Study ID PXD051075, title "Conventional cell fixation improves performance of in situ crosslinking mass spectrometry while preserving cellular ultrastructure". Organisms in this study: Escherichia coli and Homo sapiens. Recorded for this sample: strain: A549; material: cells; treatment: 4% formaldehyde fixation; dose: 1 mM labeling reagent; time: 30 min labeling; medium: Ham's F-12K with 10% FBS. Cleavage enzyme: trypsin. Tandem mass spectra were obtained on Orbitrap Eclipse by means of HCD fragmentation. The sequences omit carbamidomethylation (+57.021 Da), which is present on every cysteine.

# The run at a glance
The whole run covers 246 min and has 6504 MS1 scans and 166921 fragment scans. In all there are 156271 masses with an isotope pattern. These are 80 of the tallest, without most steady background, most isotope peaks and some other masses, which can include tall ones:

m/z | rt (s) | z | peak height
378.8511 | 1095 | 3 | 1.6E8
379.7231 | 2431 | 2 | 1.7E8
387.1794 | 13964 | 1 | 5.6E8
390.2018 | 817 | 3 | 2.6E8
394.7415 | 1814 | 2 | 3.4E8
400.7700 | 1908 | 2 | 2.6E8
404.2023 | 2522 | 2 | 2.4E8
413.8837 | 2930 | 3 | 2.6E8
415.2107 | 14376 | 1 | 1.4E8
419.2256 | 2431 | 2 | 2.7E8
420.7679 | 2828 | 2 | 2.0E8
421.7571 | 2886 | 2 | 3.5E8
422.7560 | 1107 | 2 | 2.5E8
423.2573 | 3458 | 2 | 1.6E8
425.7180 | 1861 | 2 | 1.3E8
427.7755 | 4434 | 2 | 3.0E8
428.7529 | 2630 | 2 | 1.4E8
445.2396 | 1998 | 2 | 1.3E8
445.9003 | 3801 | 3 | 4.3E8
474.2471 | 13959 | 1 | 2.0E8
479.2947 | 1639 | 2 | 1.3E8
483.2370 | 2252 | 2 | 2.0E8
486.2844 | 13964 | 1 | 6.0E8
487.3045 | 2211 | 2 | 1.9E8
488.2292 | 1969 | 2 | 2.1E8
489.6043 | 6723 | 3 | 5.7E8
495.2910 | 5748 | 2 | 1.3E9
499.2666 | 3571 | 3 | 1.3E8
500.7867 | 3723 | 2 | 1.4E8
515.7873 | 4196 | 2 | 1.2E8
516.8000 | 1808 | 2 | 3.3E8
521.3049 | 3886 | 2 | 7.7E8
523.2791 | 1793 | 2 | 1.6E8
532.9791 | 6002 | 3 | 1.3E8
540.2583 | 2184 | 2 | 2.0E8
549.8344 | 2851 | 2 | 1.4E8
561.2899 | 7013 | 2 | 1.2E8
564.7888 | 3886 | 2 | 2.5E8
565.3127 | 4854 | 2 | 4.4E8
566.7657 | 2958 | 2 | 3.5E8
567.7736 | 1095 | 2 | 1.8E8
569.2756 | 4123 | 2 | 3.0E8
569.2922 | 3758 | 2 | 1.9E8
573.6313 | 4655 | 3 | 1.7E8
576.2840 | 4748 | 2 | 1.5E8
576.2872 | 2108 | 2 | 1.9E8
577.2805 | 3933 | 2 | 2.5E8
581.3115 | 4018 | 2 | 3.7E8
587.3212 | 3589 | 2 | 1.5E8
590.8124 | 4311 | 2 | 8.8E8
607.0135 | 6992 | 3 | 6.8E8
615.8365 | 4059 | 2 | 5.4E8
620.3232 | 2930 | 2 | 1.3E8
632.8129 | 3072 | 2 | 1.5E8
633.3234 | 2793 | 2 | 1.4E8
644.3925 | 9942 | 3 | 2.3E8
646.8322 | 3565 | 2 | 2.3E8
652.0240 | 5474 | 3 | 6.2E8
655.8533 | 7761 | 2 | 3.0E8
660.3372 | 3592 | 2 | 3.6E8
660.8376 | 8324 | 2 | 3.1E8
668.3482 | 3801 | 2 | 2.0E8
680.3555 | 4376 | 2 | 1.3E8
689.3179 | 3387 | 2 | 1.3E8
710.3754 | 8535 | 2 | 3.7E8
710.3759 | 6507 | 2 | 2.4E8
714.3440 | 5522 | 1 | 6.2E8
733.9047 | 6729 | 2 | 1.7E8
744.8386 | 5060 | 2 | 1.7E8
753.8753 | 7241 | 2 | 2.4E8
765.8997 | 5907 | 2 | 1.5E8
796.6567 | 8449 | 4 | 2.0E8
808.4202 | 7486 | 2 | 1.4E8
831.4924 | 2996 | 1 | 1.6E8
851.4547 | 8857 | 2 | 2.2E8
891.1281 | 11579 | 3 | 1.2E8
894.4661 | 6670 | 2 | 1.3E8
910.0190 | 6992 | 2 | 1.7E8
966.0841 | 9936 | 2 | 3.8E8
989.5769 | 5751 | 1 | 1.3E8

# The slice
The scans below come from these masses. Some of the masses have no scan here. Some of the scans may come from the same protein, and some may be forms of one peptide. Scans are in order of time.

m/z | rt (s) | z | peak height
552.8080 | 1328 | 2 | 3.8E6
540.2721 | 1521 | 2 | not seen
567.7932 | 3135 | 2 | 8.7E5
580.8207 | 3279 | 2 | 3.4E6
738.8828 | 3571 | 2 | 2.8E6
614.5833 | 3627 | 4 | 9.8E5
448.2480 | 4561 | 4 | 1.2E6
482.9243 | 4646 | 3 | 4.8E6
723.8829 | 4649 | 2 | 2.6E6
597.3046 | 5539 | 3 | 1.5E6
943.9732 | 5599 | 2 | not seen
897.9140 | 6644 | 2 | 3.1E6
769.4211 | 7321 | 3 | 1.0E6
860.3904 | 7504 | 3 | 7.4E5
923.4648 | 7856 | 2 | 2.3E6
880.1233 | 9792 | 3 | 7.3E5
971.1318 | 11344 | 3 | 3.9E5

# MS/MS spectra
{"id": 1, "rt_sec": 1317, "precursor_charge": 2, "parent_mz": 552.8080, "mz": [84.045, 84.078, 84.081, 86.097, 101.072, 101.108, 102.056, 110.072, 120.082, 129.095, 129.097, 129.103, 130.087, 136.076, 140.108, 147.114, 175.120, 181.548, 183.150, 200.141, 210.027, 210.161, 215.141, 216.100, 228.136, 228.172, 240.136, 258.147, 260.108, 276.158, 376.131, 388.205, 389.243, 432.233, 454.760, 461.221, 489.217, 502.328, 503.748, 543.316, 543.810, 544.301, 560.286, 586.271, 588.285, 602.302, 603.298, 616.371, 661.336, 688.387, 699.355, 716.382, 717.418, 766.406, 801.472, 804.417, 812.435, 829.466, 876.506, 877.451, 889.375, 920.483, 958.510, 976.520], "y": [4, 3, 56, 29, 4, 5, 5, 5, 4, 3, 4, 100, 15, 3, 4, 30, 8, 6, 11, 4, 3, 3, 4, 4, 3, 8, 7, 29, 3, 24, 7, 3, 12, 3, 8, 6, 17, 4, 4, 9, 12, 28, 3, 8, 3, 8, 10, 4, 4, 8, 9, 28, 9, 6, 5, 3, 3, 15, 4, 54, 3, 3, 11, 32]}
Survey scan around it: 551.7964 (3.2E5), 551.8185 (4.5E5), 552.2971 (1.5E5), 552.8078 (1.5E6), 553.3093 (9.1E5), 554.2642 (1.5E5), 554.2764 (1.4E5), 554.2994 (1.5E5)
Peaks accounted for: y1 147.114; y2 276.158; y3 389.243; y4 502.328; y5 616.371; y6 717.418; y7 877.451; y8 976.520; b2 228.172; b3 388.205; b5 603.298; b6 716.382; b7 829.466; b8 958.510; y1-H2O 129.103; y1-NH3 130.087; y2-H2O 258.147; b2-H2O 210.161; b5-NH3 586.271; b6-NH3 699.355; b7-NH3 812.435; a1 101.108; a6 688.387; a7 801.472; precursor-H2O(2+) 543.810; precursor-NH3(2+) 544.301; internal NI-CO 200.141; internal TN 216.100; internal NI 228.136; internal VC 260.108; internal CTN 376.131; internal CTNI 489.217; immonium E-H2O 84.045; immonium K-NH3 84.081; immonium L/I 86.097; immonium E 102.056
Proposed sequence: KVCTNIIEK - 99%
Protein: Myoferlin (MYOF, Q9NZM1)

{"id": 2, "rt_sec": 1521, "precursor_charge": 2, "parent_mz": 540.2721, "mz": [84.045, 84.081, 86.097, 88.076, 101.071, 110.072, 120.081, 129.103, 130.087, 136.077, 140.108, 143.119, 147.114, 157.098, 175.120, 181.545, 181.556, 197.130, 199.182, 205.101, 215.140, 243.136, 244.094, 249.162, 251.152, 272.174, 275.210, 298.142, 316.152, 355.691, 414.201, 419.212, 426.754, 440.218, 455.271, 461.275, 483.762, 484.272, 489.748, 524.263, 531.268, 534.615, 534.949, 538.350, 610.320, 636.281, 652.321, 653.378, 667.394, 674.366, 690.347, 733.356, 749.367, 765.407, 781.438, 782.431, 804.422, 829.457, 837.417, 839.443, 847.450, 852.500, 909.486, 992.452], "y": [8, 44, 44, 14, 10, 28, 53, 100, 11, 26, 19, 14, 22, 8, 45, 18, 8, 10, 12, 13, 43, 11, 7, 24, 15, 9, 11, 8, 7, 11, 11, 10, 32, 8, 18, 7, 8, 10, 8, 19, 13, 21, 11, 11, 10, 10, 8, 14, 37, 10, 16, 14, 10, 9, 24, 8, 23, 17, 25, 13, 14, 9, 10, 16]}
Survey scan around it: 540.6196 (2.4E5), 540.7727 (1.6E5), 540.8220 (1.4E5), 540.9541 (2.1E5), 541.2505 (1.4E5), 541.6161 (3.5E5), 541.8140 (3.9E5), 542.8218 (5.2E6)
Peaks accounted for: y1 147.114; y2 275.210; y4 461.275; y7 690.347; y8 837.417; y8(2+) 419.212; b2 243.136; y1-H2O 129.103; y1-NH3 130.087; a2 215.140; precursor-H2O(2+) 531.268; internal GN(deam)A 244.094; immonium E-H2O 84.045; immonium K-NH3 84.081; immonium L/I 86.097; immonium F 120.081
Proposed sequence: EIFGGN(deam)ADKK - 70%
Protein: Myoferlin (MYOF, Q9NZM1), if the peptide is right

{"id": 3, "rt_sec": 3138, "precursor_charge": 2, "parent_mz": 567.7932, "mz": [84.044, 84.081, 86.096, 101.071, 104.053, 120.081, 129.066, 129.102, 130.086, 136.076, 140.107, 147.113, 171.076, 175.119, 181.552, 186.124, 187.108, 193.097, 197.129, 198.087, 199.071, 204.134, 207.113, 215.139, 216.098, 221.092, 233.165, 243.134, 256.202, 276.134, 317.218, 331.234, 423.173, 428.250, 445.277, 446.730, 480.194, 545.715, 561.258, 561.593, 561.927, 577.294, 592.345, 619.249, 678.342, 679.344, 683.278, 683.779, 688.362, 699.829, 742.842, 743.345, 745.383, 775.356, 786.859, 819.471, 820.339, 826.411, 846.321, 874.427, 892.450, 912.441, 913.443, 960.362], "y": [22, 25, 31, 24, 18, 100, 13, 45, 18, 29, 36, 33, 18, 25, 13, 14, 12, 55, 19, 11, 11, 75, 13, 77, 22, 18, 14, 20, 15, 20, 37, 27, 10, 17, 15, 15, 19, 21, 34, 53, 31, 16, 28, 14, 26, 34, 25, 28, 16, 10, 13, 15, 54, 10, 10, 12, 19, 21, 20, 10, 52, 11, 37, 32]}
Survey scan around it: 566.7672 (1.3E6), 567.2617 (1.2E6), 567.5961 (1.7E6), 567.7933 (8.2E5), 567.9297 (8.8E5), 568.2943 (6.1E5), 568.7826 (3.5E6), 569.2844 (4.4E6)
Peaks accounted for: y1 147.113; y2 331.234; y6 688.362; y7 745.383; y8 892.450; y8(2+) 446.730; b2 243.134; y1-H2O 129.102; y1-NH3 130.086; y3-H2O 428.250; a2 215.139; immonium E-H2O 84.044; immonium K-NH3 84.081; immonium L/I 86.096; immonium F 120.081
Proposed sequence: EIFGGNADK(prop)K - 90%
Protein: Myoferlin (MYOF, Q9NZM1)

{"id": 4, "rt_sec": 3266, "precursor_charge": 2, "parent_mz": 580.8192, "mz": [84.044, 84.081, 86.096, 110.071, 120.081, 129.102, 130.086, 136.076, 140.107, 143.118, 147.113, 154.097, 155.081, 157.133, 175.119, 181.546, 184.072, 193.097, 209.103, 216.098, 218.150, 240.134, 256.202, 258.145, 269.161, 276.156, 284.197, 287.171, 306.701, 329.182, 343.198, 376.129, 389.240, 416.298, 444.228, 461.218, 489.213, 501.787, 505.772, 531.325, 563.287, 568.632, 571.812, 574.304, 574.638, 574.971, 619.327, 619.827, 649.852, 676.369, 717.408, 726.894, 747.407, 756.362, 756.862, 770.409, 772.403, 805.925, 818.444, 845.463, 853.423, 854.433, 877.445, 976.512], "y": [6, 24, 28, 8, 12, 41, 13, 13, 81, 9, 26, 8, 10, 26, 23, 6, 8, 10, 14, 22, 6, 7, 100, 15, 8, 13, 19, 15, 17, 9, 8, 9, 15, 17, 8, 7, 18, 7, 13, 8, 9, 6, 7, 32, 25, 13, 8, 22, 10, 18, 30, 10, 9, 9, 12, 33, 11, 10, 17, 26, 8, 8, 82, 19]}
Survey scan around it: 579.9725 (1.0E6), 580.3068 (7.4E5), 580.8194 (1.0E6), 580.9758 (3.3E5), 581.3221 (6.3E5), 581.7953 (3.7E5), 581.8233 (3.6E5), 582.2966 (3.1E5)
Relative to scan 1, this peptide measures about 56.02 Da heavier. The peaks in common include scan 1's y1, y2, y3, y6, y7 and y8. Shifted by that mass: that scan's b2 to 284.197, b3 to 444.228, b6 to 772.403.
Peaks accounted for: y1 147.113; y2 276.156; y3 389.240; y6 717.408; y7 877.445; y8 976.512; b2 284.197; b3 444.228; b6 772.403; y1-H2O 129.102; y1-NH3 130.086; y2-H2O 258.145; a1 157.133; a2 256.202; precursor-H2O(2+) 571.812; internal TNI 329.182; internal CTN 376.129; internal CTNI 489.213; immonium E-H2O 84.044; immonium K-NH3 84.081; immonium L/I 86.096
Proposed sequence: K(prop)VCTNIIEK - 85%
Protein: Myoferlin (MYOF, Q9NZM1)

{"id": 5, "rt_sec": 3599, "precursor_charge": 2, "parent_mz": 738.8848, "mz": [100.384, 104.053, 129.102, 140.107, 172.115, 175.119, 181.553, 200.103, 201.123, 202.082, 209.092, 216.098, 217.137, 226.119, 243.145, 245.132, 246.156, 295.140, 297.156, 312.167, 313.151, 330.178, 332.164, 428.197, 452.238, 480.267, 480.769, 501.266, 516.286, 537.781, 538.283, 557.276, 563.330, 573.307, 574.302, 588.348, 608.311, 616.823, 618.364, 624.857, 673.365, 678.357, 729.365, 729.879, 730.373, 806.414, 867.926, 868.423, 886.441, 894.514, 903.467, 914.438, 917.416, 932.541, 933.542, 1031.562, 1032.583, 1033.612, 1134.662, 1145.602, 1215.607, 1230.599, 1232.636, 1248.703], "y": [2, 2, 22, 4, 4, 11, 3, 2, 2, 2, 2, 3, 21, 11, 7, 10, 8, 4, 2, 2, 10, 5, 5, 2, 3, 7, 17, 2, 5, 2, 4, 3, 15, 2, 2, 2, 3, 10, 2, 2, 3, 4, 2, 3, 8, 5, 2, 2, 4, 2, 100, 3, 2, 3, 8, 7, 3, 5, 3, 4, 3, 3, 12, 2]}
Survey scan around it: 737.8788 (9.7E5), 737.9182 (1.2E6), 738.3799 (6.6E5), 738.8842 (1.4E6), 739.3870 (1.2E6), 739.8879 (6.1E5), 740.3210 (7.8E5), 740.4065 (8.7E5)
Peaks accounted for: y1 175.119; y4 563.330; y5 678.357; y6 806.414; y7 903.467; y7(2+) 452.238; y8 1031.562; y8(2+) 516.286; y9 1145.602; y9(2+) 573.307; y10 1232.636; y10(2+) 616.823; y11(2+) 673.365; b2 245.132; b3 332.164; b5 574.302; b8 914.438; y7-NH3 886.441; y10-NH3 1215.607; y10-NH3(2+) 608.311; b4-H2O 428.197; b5-NH3 557.276; a2 217.137; precursor-H2O(2+) 729.879; precursor-NH3(2+) 730.373; internal LS 201.123; internal SN 202.082; internal PQ 226.119; internal NK 243.145; internal SNK-H2O 312.167; internal SNK 330.178; immonium M 104.053
Proposed sequence: MLSNKPQDFQIR - 99%
Protein: Myoferlin (MYOF, Q9NZM1)

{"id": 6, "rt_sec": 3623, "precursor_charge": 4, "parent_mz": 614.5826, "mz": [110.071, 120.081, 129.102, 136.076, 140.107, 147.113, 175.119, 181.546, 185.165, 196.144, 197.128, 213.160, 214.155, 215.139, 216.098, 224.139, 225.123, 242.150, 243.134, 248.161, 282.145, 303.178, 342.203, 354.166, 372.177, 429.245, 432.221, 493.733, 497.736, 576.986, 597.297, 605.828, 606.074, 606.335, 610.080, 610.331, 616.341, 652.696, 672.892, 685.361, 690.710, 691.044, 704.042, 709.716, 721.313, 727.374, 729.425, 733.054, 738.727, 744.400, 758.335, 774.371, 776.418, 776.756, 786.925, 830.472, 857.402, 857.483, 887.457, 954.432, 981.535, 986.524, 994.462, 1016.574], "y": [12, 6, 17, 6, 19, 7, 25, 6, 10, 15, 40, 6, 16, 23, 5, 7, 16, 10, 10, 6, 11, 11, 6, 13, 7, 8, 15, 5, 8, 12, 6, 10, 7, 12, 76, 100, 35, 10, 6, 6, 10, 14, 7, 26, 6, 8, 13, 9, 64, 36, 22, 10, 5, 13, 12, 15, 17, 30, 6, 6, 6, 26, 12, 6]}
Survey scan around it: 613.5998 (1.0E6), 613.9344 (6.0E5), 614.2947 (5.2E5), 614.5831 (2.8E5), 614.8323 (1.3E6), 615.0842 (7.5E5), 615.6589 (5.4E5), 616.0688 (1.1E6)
Peaks accounted for: y1 175.119; y6 758.335; y7 857.402; y8 994.462; y8(2+) 497.736; y13(2+) 786.925; y14(3+) 576.986; y16(3+) 652.696; y17(3+) 690.710; y18(3+) 709.716; y19(3+) 738.727; y20(3+) 776.418; b2 242.150; b7 727.374; b2-H2O 224.139; b2-NH3 225.123; b12-H2O(2+) 672.892; a2 214.155; precursor-H2O(4+) 610.080; precursor-NH3(4+) 610.331; internal PV 197.128; immonium H 110.071; y17(3+) isotope 691.044; y20(3+) isotope 776.756
Proposed sequence: QLSGNNIRPVVK(prop)VHVCGQTHR - 85%
Protein: Myoferlin (MYOF, Q9NZM1)

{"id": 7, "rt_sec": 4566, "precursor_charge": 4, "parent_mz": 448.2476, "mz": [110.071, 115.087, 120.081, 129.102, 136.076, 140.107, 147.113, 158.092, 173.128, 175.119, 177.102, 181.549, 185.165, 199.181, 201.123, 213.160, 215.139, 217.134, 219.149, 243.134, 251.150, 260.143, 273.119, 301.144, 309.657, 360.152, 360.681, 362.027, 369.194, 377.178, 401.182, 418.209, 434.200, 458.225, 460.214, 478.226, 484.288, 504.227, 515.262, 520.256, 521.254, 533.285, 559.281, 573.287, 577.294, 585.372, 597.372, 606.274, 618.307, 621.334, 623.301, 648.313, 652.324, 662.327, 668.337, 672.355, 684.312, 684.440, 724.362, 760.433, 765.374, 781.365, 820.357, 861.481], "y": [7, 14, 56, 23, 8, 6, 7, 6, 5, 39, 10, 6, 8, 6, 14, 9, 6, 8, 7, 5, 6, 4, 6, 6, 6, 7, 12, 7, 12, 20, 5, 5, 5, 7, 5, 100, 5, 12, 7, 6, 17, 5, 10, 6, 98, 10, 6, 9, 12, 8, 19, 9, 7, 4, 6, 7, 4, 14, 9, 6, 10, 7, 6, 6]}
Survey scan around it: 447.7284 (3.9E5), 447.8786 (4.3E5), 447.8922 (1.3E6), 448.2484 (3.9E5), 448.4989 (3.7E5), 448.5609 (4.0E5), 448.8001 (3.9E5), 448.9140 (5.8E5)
Peaks accounted for: y1 147.113; y4 484.288; y5 597.372; y6 760.433; y7 861.481; b2 215.139; b5 573.287; b6 672.355; y1-H2O 129.102; immonium H 110.071; immonium Y 136.076
Proposed sequence: LTKN(deam)DVVGTTYLHLSK - 85%
Protein: Myoferlin (MYOF, Q9NZM1)

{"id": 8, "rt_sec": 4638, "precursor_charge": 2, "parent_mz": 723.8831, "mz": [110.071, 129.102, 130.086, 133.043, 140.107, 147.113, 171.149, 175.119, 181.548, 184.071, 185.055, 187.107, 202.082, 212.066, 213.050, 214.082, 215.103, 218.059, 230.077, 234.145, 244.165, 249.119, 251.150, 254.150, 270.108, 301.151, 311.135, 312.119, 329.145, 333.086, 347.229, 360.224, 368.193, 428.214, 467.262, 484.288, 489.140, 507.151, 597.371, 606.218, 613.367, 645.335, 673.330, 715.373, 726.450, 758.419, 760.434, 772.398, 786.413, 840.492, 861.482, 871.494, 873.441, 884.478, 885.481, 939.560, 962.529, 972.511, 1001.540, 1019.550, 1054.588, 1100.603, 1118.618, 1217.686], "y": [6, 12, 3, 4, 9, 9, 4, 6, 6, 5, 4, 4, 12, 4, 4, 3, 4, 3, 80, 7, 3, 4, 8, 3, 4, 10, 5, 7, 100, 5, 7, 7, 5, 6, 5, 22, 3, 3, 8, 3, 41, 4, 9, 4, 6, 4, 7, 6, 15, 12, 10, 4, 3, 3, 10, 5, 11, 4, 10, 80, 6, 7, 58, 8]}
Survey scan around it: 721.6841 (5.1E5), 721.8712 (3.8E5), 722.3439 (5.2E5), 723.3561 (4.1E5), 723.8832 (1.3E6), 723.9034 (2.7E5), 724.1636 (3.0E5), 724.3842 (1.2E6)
Compared with scan 7, this peptide measures about 343.21 Da lighter. Recurring here: scan 7's y1, y4, y5, y6 and y7. Shifted by that mass: that scan's b5 to 230.077 (b2 here), b6 to 329.145 (b3 here).
Peaks accounted for: y1 147.113; y2 234.145; y3 347.229; y4 484.288; y5 597.371; y6 760.434; y7 861.482; y8 962.529; y9 1019.550; y10 1118.618; y11 1217.686; b2 230.077; b3 329.145; b4 428.214; y1-H2O 129.102; y1-NH3 130.086; y4-NH3 467.262; y9-H2O 1001.540; y10-H2O 1100.603; b2-H2O 212.066; b2-NH3 213.050; b3-H2O 311.135; b3-NH3 312.119; a2 202.082; a3 301.151; precursor-NH3(2+) 715.373; internal DV-CO 187.107; internal DV 215.103; internal LH 251.150; immonium H 110.071
Proposed sequence: NDVVGTTYLHLSK - 99%
Protein: Myoferlin (MYOF, Q9NZM1)
Further peaks fit a co-eluting peptide: SSGCDVNLPGVNVK, 2+, precursor 723.36. Ions: y3 360.224; b5 507.151; b6 606.218; y6 613.367; y7 726.450; y8 840.492; y9 939.560; y10 1054.588

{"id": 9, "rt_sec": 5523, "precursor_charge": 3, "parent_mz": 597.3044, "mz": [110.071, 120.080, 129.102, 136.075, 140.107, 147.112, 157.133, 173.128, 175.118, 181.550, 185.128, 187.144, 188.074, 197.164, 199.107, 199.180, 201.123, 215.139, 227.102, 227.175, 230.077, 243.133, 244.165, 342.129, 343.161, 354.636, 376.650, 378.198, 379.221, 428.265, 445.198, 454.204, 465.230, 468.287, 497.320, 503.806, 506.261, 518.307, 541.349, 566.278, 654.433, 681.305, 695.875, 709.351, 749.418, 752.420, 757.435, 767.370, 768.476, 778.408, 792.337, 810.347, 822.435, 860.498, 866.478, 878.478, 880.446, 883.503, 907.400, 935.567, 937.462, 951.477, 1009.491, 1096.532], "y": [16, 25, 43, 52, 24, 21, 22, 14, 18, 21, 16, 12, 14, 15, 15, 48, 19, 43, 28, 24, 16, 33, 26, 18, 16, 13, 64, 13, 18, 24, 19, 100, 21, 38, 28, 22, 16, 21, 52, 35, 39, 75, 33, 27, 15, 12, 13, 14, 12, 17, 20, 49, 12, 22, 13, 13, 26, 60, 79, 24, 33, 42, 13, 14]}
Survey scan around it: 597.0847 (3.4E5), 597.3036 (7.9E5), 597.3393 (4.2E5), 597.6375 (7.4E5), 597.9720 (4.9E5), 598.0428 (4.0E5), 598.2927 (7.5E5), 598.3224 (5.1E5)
Peaks accounted for: y1 147.112; y4 378.198; y5 465.230; y6 566.278; y7 681.305; y8 810.347; y9 907.400; y9(2+) 454.204; b3 428.265; b4 541.349; b5 654.433; b6 768.476; b7 883.503; y1-H2O 129.102; y8-H2O 792.337; y9-H2O(2+) 445.198; b7-NH3 866.478; internal DPE 342.129; internal LND 343.161
Proposed sequence: KWLLLNDPEDTSSGSK - 99%
Protein: Myoferlin (MYOF, Q9NZM1)

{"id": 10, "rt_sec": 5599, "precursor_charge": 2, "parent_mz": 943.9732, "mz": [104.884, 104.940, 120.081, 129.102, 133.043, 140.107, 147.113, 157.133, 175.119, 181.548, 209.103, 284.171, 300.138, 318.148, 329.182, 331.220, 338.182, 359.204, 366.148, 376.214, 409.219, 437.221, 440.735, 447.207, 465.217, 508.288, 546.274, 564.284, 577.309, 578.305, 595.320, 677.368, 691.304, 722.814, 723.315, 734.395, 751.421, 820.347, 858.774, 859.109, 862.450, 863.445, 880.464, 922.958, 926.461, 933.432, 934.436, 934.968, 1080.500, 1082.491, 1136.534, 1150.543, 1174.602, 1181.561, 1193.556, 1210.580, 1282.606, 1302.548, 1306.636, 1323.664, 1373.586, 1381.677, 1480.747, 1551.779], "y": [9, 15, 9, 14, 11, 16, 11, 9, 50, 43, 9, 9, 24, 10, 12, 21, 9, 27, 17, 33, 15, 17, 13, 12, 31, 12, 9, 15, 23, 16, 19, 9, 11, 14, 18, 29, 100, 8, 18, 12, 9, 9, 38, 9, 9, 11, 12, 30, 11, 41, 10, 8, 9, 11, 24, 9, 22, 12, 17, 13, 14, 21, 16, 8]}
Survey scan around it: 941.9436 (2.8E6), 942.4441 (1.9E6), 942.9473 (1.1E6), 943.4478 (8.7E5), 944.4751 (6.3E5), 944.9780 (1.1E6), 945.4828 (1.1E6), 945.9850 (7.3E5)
Peaks accounted for: y1 175.119; y2 331.220; y6 751.421; y7 880.464; y11 1210.580; y12 1323.664; b3 318.148; b4 465.217; b5 564.284; b6 677.368; b7 734.395; b11 1136.534; y7-H2O 862.450; y11-NH3 1193.556; y12-NH3 1306.636; y14-H2O 1551.779; b3-H2O 300.138; b4-H2O 447.207; b5-H2O 546.274; a4 437.221; precursor-H2O(2+) 934.968; internal LGTG 329.182; internal SMF 366.148; internal PPPER 577.309; immonium F 120.081
Proposed sequence: VSMFVLGTGDEPPPERR - 99%
Protein: Myoferlin (MYOF, Q9NZM1)

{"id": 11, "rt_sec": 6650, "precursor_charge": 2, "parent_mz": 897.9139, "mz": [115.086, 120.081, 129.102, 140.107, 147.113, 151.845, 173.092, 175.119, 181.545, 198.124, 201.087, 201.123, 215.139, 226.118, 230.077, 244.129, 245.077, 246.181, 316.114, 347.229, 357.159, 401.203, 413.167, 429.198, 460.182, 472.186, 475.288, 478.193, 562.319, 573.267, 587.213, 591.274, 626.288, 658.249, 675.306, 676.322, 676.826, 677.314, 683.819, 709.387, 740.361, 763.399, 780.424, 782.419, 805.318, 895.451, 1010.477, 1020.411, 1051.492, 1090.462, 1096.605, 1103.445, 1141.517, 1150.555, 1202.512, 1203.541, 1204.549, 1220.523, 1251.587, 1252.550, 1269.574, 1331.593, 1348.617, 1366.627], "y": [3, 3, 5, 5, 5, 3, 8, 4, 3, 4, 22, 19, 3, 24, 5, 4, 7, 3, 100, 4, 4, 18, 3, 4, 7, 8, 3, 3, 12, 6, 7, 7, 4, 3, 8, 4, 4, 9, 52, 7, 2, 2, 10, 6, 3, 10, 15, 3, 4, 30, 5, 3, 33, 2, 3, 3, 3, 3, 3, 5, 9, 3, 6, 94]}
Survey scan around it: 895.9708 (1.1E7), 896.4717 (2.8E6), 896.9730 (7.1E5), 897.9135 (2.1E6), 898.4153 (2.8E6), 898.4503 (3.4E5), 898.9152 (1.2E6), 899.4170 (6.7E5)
Peaks accounted for: y1 147.113; y2 246.181; y3 347.229; y4 475.288; y5 562.319; y6 709.387; y7 780.424; y8 895.451; y9 1010.477; y10 1141.517; y11 1269.574; y12 1366.627; y12(2+) 683.819; y13(2+) 740.361; b2 201.087; b3 316.114; b4 429.198; y1-H2O 129.102; y7-NH3 763.399; y11-NH3 1252.550; y11-H2O(2+) 626.288; y12-H2O 1348.617; y12-NH3(2+) 675.306; a2 173.092; a4 401.203; internal PQ-CO 198.124; internal TV 201.123; internal PQ 226.118; internal ED 245.077; internal PQM 357.159; internal PQMD 472.186; internal PQMDD 587.213; internal PQMDDA 658.249; immonium F 120.081
Proposed sequence: AEDIPQMDDAFSQTVK - 99%
Protein: Myoferlin (MYOF, Q9NZM1)

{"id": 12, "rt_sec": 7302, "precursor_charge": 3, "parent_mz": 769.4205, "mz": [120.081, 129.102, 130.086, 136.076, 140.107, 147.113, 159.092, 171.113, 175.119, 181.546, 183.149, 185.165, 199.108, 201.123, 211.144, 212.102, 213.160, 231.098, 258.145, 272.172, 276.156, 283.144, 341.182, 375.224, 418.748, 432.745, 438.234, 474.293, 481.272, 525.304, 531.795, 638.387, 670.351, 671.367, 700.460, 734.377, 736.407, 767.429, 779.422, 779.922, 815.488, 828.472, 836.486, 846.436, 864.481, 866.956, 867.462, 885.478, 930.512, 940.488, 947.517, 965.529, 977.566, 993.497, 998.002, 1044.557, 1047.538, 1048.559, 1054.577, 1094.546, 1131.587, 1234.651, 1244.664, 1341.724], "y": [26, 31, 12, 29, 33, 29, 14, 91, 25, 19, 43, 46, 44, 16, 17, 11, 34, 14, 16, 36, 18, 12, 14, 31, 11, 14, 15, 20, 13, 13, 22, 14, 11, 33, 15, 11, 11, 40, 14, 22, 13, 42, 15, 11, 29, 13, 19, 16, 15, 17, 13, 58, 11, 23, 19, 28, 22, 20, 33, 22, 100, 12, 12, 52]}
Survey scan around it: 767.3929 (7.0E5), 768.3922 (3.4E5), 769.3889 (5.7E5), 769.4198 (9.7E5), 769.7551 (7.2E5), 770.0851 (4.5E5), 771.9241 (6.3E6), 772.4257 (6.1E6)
Peaks accounted for: y1 147.113; y2 276.156; y3 375.224; y4 474.293; y6 700.460; y7 815.488; y8 930.512; y9 1044.557; y10 1131.587; y11 1244.664; y12 1341.724; y12(2+) 671.367; y18(2+) 1054.577; b2 199.108; b7 836.486; b7(2+) 418.748; b8 965.529; b9(2+) 531.795; y1-H2O 129.102; y1-NH3 130.086; y2-H2O 258.145; b8-H2O 947.517; a2 171.113; internal PI-CO 183.149; internal LV-CO 185.165; internal IS 201.123; internal PI 211.144; internal LV 213.160; internal PDK 341.182; internal PPDK 438.234; internal PDKK(prop) 525.304; internal PDKK(prop)L 638.387; internal PDKK(prop)LE 767.429
Proposed sequence: TPPDKK(prop)LEPISNDDLLVVEK - 45%; else TPPDK(prop)KLEPISNDDLLVVEK - 45%
Protein: Myoferlin (MYOF, Q9NZM1)

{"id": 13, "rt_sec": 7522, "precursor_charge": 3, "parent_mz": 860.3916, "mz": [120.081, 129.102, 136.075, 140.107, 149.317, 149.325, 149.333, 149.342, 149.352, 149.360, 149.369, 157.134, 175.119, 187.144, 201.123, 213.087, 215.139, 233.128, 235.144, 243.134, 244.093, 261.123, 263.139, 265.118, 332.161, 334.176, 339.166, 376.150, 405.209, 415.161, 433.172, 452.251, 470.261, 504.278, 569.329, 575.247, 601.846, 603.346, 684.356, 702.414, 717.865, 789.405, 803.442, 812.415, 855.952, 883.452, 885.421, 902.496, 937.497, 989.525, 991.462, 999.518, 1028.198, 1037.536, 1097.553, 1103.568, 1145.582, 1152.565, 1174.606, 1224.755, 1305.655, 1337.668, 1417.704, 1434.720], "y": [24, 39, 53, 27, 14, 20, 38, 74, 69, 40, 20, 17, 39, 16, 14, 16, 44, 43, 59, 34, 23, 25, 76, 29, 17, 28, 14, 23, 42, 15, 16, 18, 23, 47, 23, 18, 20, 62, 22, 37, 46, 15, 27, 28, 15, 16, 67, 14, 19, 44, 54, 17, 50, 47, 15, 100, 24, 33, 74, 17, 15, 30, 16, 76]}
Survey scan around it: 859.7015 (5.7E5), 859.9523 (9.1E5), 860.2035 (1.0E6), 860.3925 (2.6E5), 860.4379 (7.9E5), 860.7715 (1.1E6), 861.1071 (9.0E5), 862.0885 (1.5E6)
Peaks accounted for: y1 175.119; y10 1037.536; y11 1152.565; y16(2+) 885.421; y18(2+) 991.462; y6-NH3(2+) 339.166; b3-H2O 376.150; b4-H2O 433.172; a2 265.118; immonium F 120.081; immonium Y 136.075
Proposed sequence: EYTGFPDPYDELN(deam)TGKGEGVAYR - 60%
Protein: Myoferlin (MYOF, Q9NZM1), if the peptide is right

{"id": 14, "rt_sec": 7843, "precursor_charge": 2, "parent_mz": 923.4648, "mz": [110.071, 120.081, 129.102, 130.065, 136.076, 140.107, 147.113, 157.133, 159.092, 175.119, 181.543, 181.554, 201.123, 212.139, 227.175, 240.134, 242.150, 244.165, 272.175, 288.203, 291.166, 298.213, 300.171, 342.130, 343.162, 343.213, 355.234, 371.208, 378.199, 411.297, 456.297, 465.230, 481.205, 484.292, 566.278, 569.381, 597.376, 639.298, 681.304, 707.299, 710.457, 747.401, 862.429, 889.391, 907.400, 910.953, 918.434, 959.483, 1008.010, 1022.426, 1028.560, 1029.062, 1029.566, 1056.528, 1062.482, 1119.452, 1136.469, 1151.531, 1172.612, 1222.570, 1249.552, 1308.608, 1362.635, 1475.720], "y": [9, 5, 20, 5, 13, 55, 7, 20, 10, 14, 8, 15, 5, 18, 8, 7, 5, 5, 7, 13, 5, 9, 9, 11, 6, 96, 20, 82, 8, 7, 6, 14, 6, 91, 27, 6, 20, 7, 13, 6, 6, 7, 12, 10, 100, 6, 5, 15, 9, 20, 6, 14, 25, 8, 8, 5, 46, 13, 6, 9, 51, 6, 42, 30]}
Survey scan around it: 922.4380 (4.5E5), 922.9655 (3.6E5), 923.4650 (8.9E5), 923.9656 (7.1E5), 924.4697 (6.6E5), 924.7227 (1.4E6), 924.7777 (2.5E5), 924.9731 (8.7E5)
Against scan 9, the neutral mass is about 56.02 Da heavier. Recurring here: scan 9's y1, y4, y5, y6, y7 and y9. Moved by the same mass: that scan's b3 to 484.292, b4 to 597.376, b5 to 710.457.
Peaks accounted for: y1 147.113; y3 291.166; y4 378.199; y5 465.230; y6 566.278; y7 681.304; y9 907.400; y10 1022.426; y11 1136.469; y12 1249.552; y13 1362.635; y14 1475.720; b2 371.208; b3 484.292; b4 597.376; b5 710.457; y1-H2O 129.102; y9-H2O 889.391; y11-NH3 1119.452; a1 157.133; a2 343.213; a3 456.297; a4 569.381; internal LL 227.175; internal WL-CO 272.175; internal WL 300.171; internal DPE 342.130; internal LND 343.162; immonium W 159.092
Proposed sequence: K(prop)WLLLNDPEDTSSGSK - 90%
Protein: Myoferlin (MYOF, Q9NZM1)

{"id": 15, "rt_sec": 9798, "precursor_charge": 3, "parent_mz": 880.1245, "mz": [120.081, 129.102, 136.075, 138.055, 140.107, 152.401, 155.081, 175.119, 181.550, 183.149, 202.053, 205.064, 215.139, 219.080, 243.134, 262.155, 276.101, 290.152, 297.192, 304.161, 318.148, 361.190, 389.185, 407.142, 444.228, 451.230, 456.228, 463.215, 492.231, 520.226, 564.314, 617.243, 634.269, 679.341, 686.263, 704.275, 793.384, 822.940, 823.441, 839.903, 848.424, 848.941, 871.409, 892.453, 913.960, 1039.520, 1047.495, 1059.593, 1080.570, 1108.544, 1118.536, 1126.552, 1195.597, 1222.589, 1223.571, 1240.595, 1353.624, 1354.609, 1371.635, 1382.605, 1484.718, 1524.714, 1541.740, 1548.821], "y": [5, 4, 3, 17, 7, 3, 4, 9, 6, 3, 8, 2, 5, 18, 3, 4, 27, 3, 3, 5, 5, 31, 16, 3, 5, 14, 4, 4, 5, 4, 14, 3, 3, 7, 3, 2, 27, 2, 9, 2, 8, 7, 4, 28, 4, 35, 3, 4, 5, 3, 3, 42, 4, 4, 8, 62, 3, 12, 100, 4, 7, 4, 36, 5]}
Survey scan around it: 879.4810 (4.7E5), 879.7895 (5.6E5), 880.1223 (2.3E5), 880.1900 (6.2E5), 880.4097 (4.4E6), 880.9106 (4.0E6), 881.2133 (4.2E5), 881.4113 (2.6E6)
Peaks accounted for: b2 243.134; b20(2+) 1080.570; b14-NH3 1484.718; b17-H2O(2+) 913.960; a2 215.139; immonium F 120.081
Proposed sequence: EIFGGNADKKNLVDPFVEVSFAGK(prop) via the M+1 peak - 30%
Protein: Myoferlin (MYOF, Q9NZM1), if the peptide is right

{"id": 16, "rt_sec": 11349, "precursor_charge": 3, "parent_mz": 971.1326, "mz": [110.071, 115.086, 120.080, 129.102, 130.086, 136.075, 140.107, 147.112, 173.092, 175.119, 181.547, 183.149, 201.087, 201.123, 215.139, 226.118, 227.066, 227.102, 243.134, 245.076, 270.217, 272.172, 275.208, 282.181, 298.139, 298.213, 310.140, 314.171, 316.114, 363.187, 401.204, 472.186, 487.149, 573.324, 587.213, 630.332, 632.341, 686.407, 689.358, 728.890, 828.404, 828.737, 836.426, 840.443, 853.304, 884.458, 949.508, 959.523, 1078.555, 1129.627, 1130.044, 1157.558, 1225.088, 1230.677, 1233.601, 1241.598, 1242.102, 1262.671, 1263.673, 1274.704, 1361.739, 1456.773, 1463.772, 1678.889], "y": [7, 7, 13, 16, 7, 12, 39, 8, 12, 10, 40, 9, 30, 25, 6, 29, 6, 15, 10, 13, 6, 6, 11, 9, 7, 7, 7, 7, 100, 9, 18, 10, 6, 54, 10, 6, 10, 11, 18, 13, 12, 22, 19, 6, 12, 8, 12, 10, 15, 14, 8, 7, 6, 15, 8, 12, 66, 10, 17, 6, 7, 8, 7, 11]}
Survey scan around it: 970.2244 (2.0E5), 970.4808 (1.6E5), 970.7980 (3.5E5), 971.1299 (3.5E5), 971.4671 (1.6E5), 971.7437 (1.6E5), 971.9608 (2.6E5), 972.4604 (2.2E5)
Peaks accounted for: y1 147.112; y2 275.208; y6 632.341; y7 689.358; y8 836.426; y9 949.508; y10 1078.555; y11 1262.671; y12 1361.739; y22(2+) 1241.598; b2 201.087; b3 316.114; y1-H2O 129.102; y1-NH3 130.086; a2 173.092; internal PQMD 472.186; internal PQMDD 587.213; immonium F 120.080; y22(2+) isotope 1242.102; y11 isotope 1263.673
Proposed sequence: AEDIPQMDDAFSQTVK(prop)EIFGGNADKK via the M+1 peak - 40%
Protein: Myoferlin (MYOF, Q9NZM1), if the peptide is right

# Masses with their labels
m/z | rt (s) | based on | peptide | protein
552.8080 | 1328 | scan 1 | KVCTNIIEK | MYOF
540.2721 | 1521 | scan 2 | EIFGGN(deam)ADKK (uncertain) | MYOF, if the peptide is right
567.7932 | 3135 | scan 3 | EIFGGNADK(prop)K | MYOF
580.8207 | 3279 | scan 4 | K(prop)VCTNIIEK | MYOF
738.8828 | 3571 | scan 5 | MLSNKPQDFQIR | MYOF
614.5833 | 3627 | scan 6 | QLSGNNIRPVVK(prop)VHVCGQTHR | MYOF
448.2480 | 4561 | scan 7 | LTKN(deam)DVVGTTYLHLSK | MYOF
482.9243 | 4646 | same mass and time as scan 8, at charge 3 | NDVVGTTYLHLSK | MYOF
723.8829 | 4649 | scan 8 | NDVVGTTYLHLSK | MYOF
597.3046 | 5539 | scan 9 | KWLLLNDPEDTSSGSK | MYOF
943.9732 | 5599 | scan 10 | VSMFVLGTGDEPPPERR | MYOF
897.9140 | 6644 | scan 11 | AEDIPQMDDAFSQTVK | MYOF
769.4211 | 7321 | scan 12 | TPPDKK(prop)LEPISNDDLLVVEK (site uncertain) | MYOF
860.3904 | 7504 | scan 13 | EYTGFPDPYDELN(deam)TGKGEGVAYR (uncertain) | MYOF, if the peptide is right
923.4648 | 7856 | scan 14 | K(prop)WLLLNDPEDTSSGSK | MYOF
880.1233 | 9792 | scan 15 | EIFGGNADKKNLVDPFVEVSFAGK(prop) via the M+1 peak (only a guess) | MYOF, if the peptide is right
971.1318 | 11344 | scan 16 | AEDIPQMDDAFSQTVK(prop)EIFGGNADKK via the M+1 peak (only a guess) | MYOF, if the peptide is right

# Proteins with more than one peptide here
- Scans 1, 3, 4, 5, 6, 7, 8, 9, 10, 11, 12 and 14: 10 peptides of Myoferlin (MYOF, Q9NZM1). These scans cover residues 191-202, 210-230, 298-313, 318-334, 367-392, 407-415, 448-463 and 548-567 of its 2061 residues. Scans 2, 13, 15 and 16 may belong here too.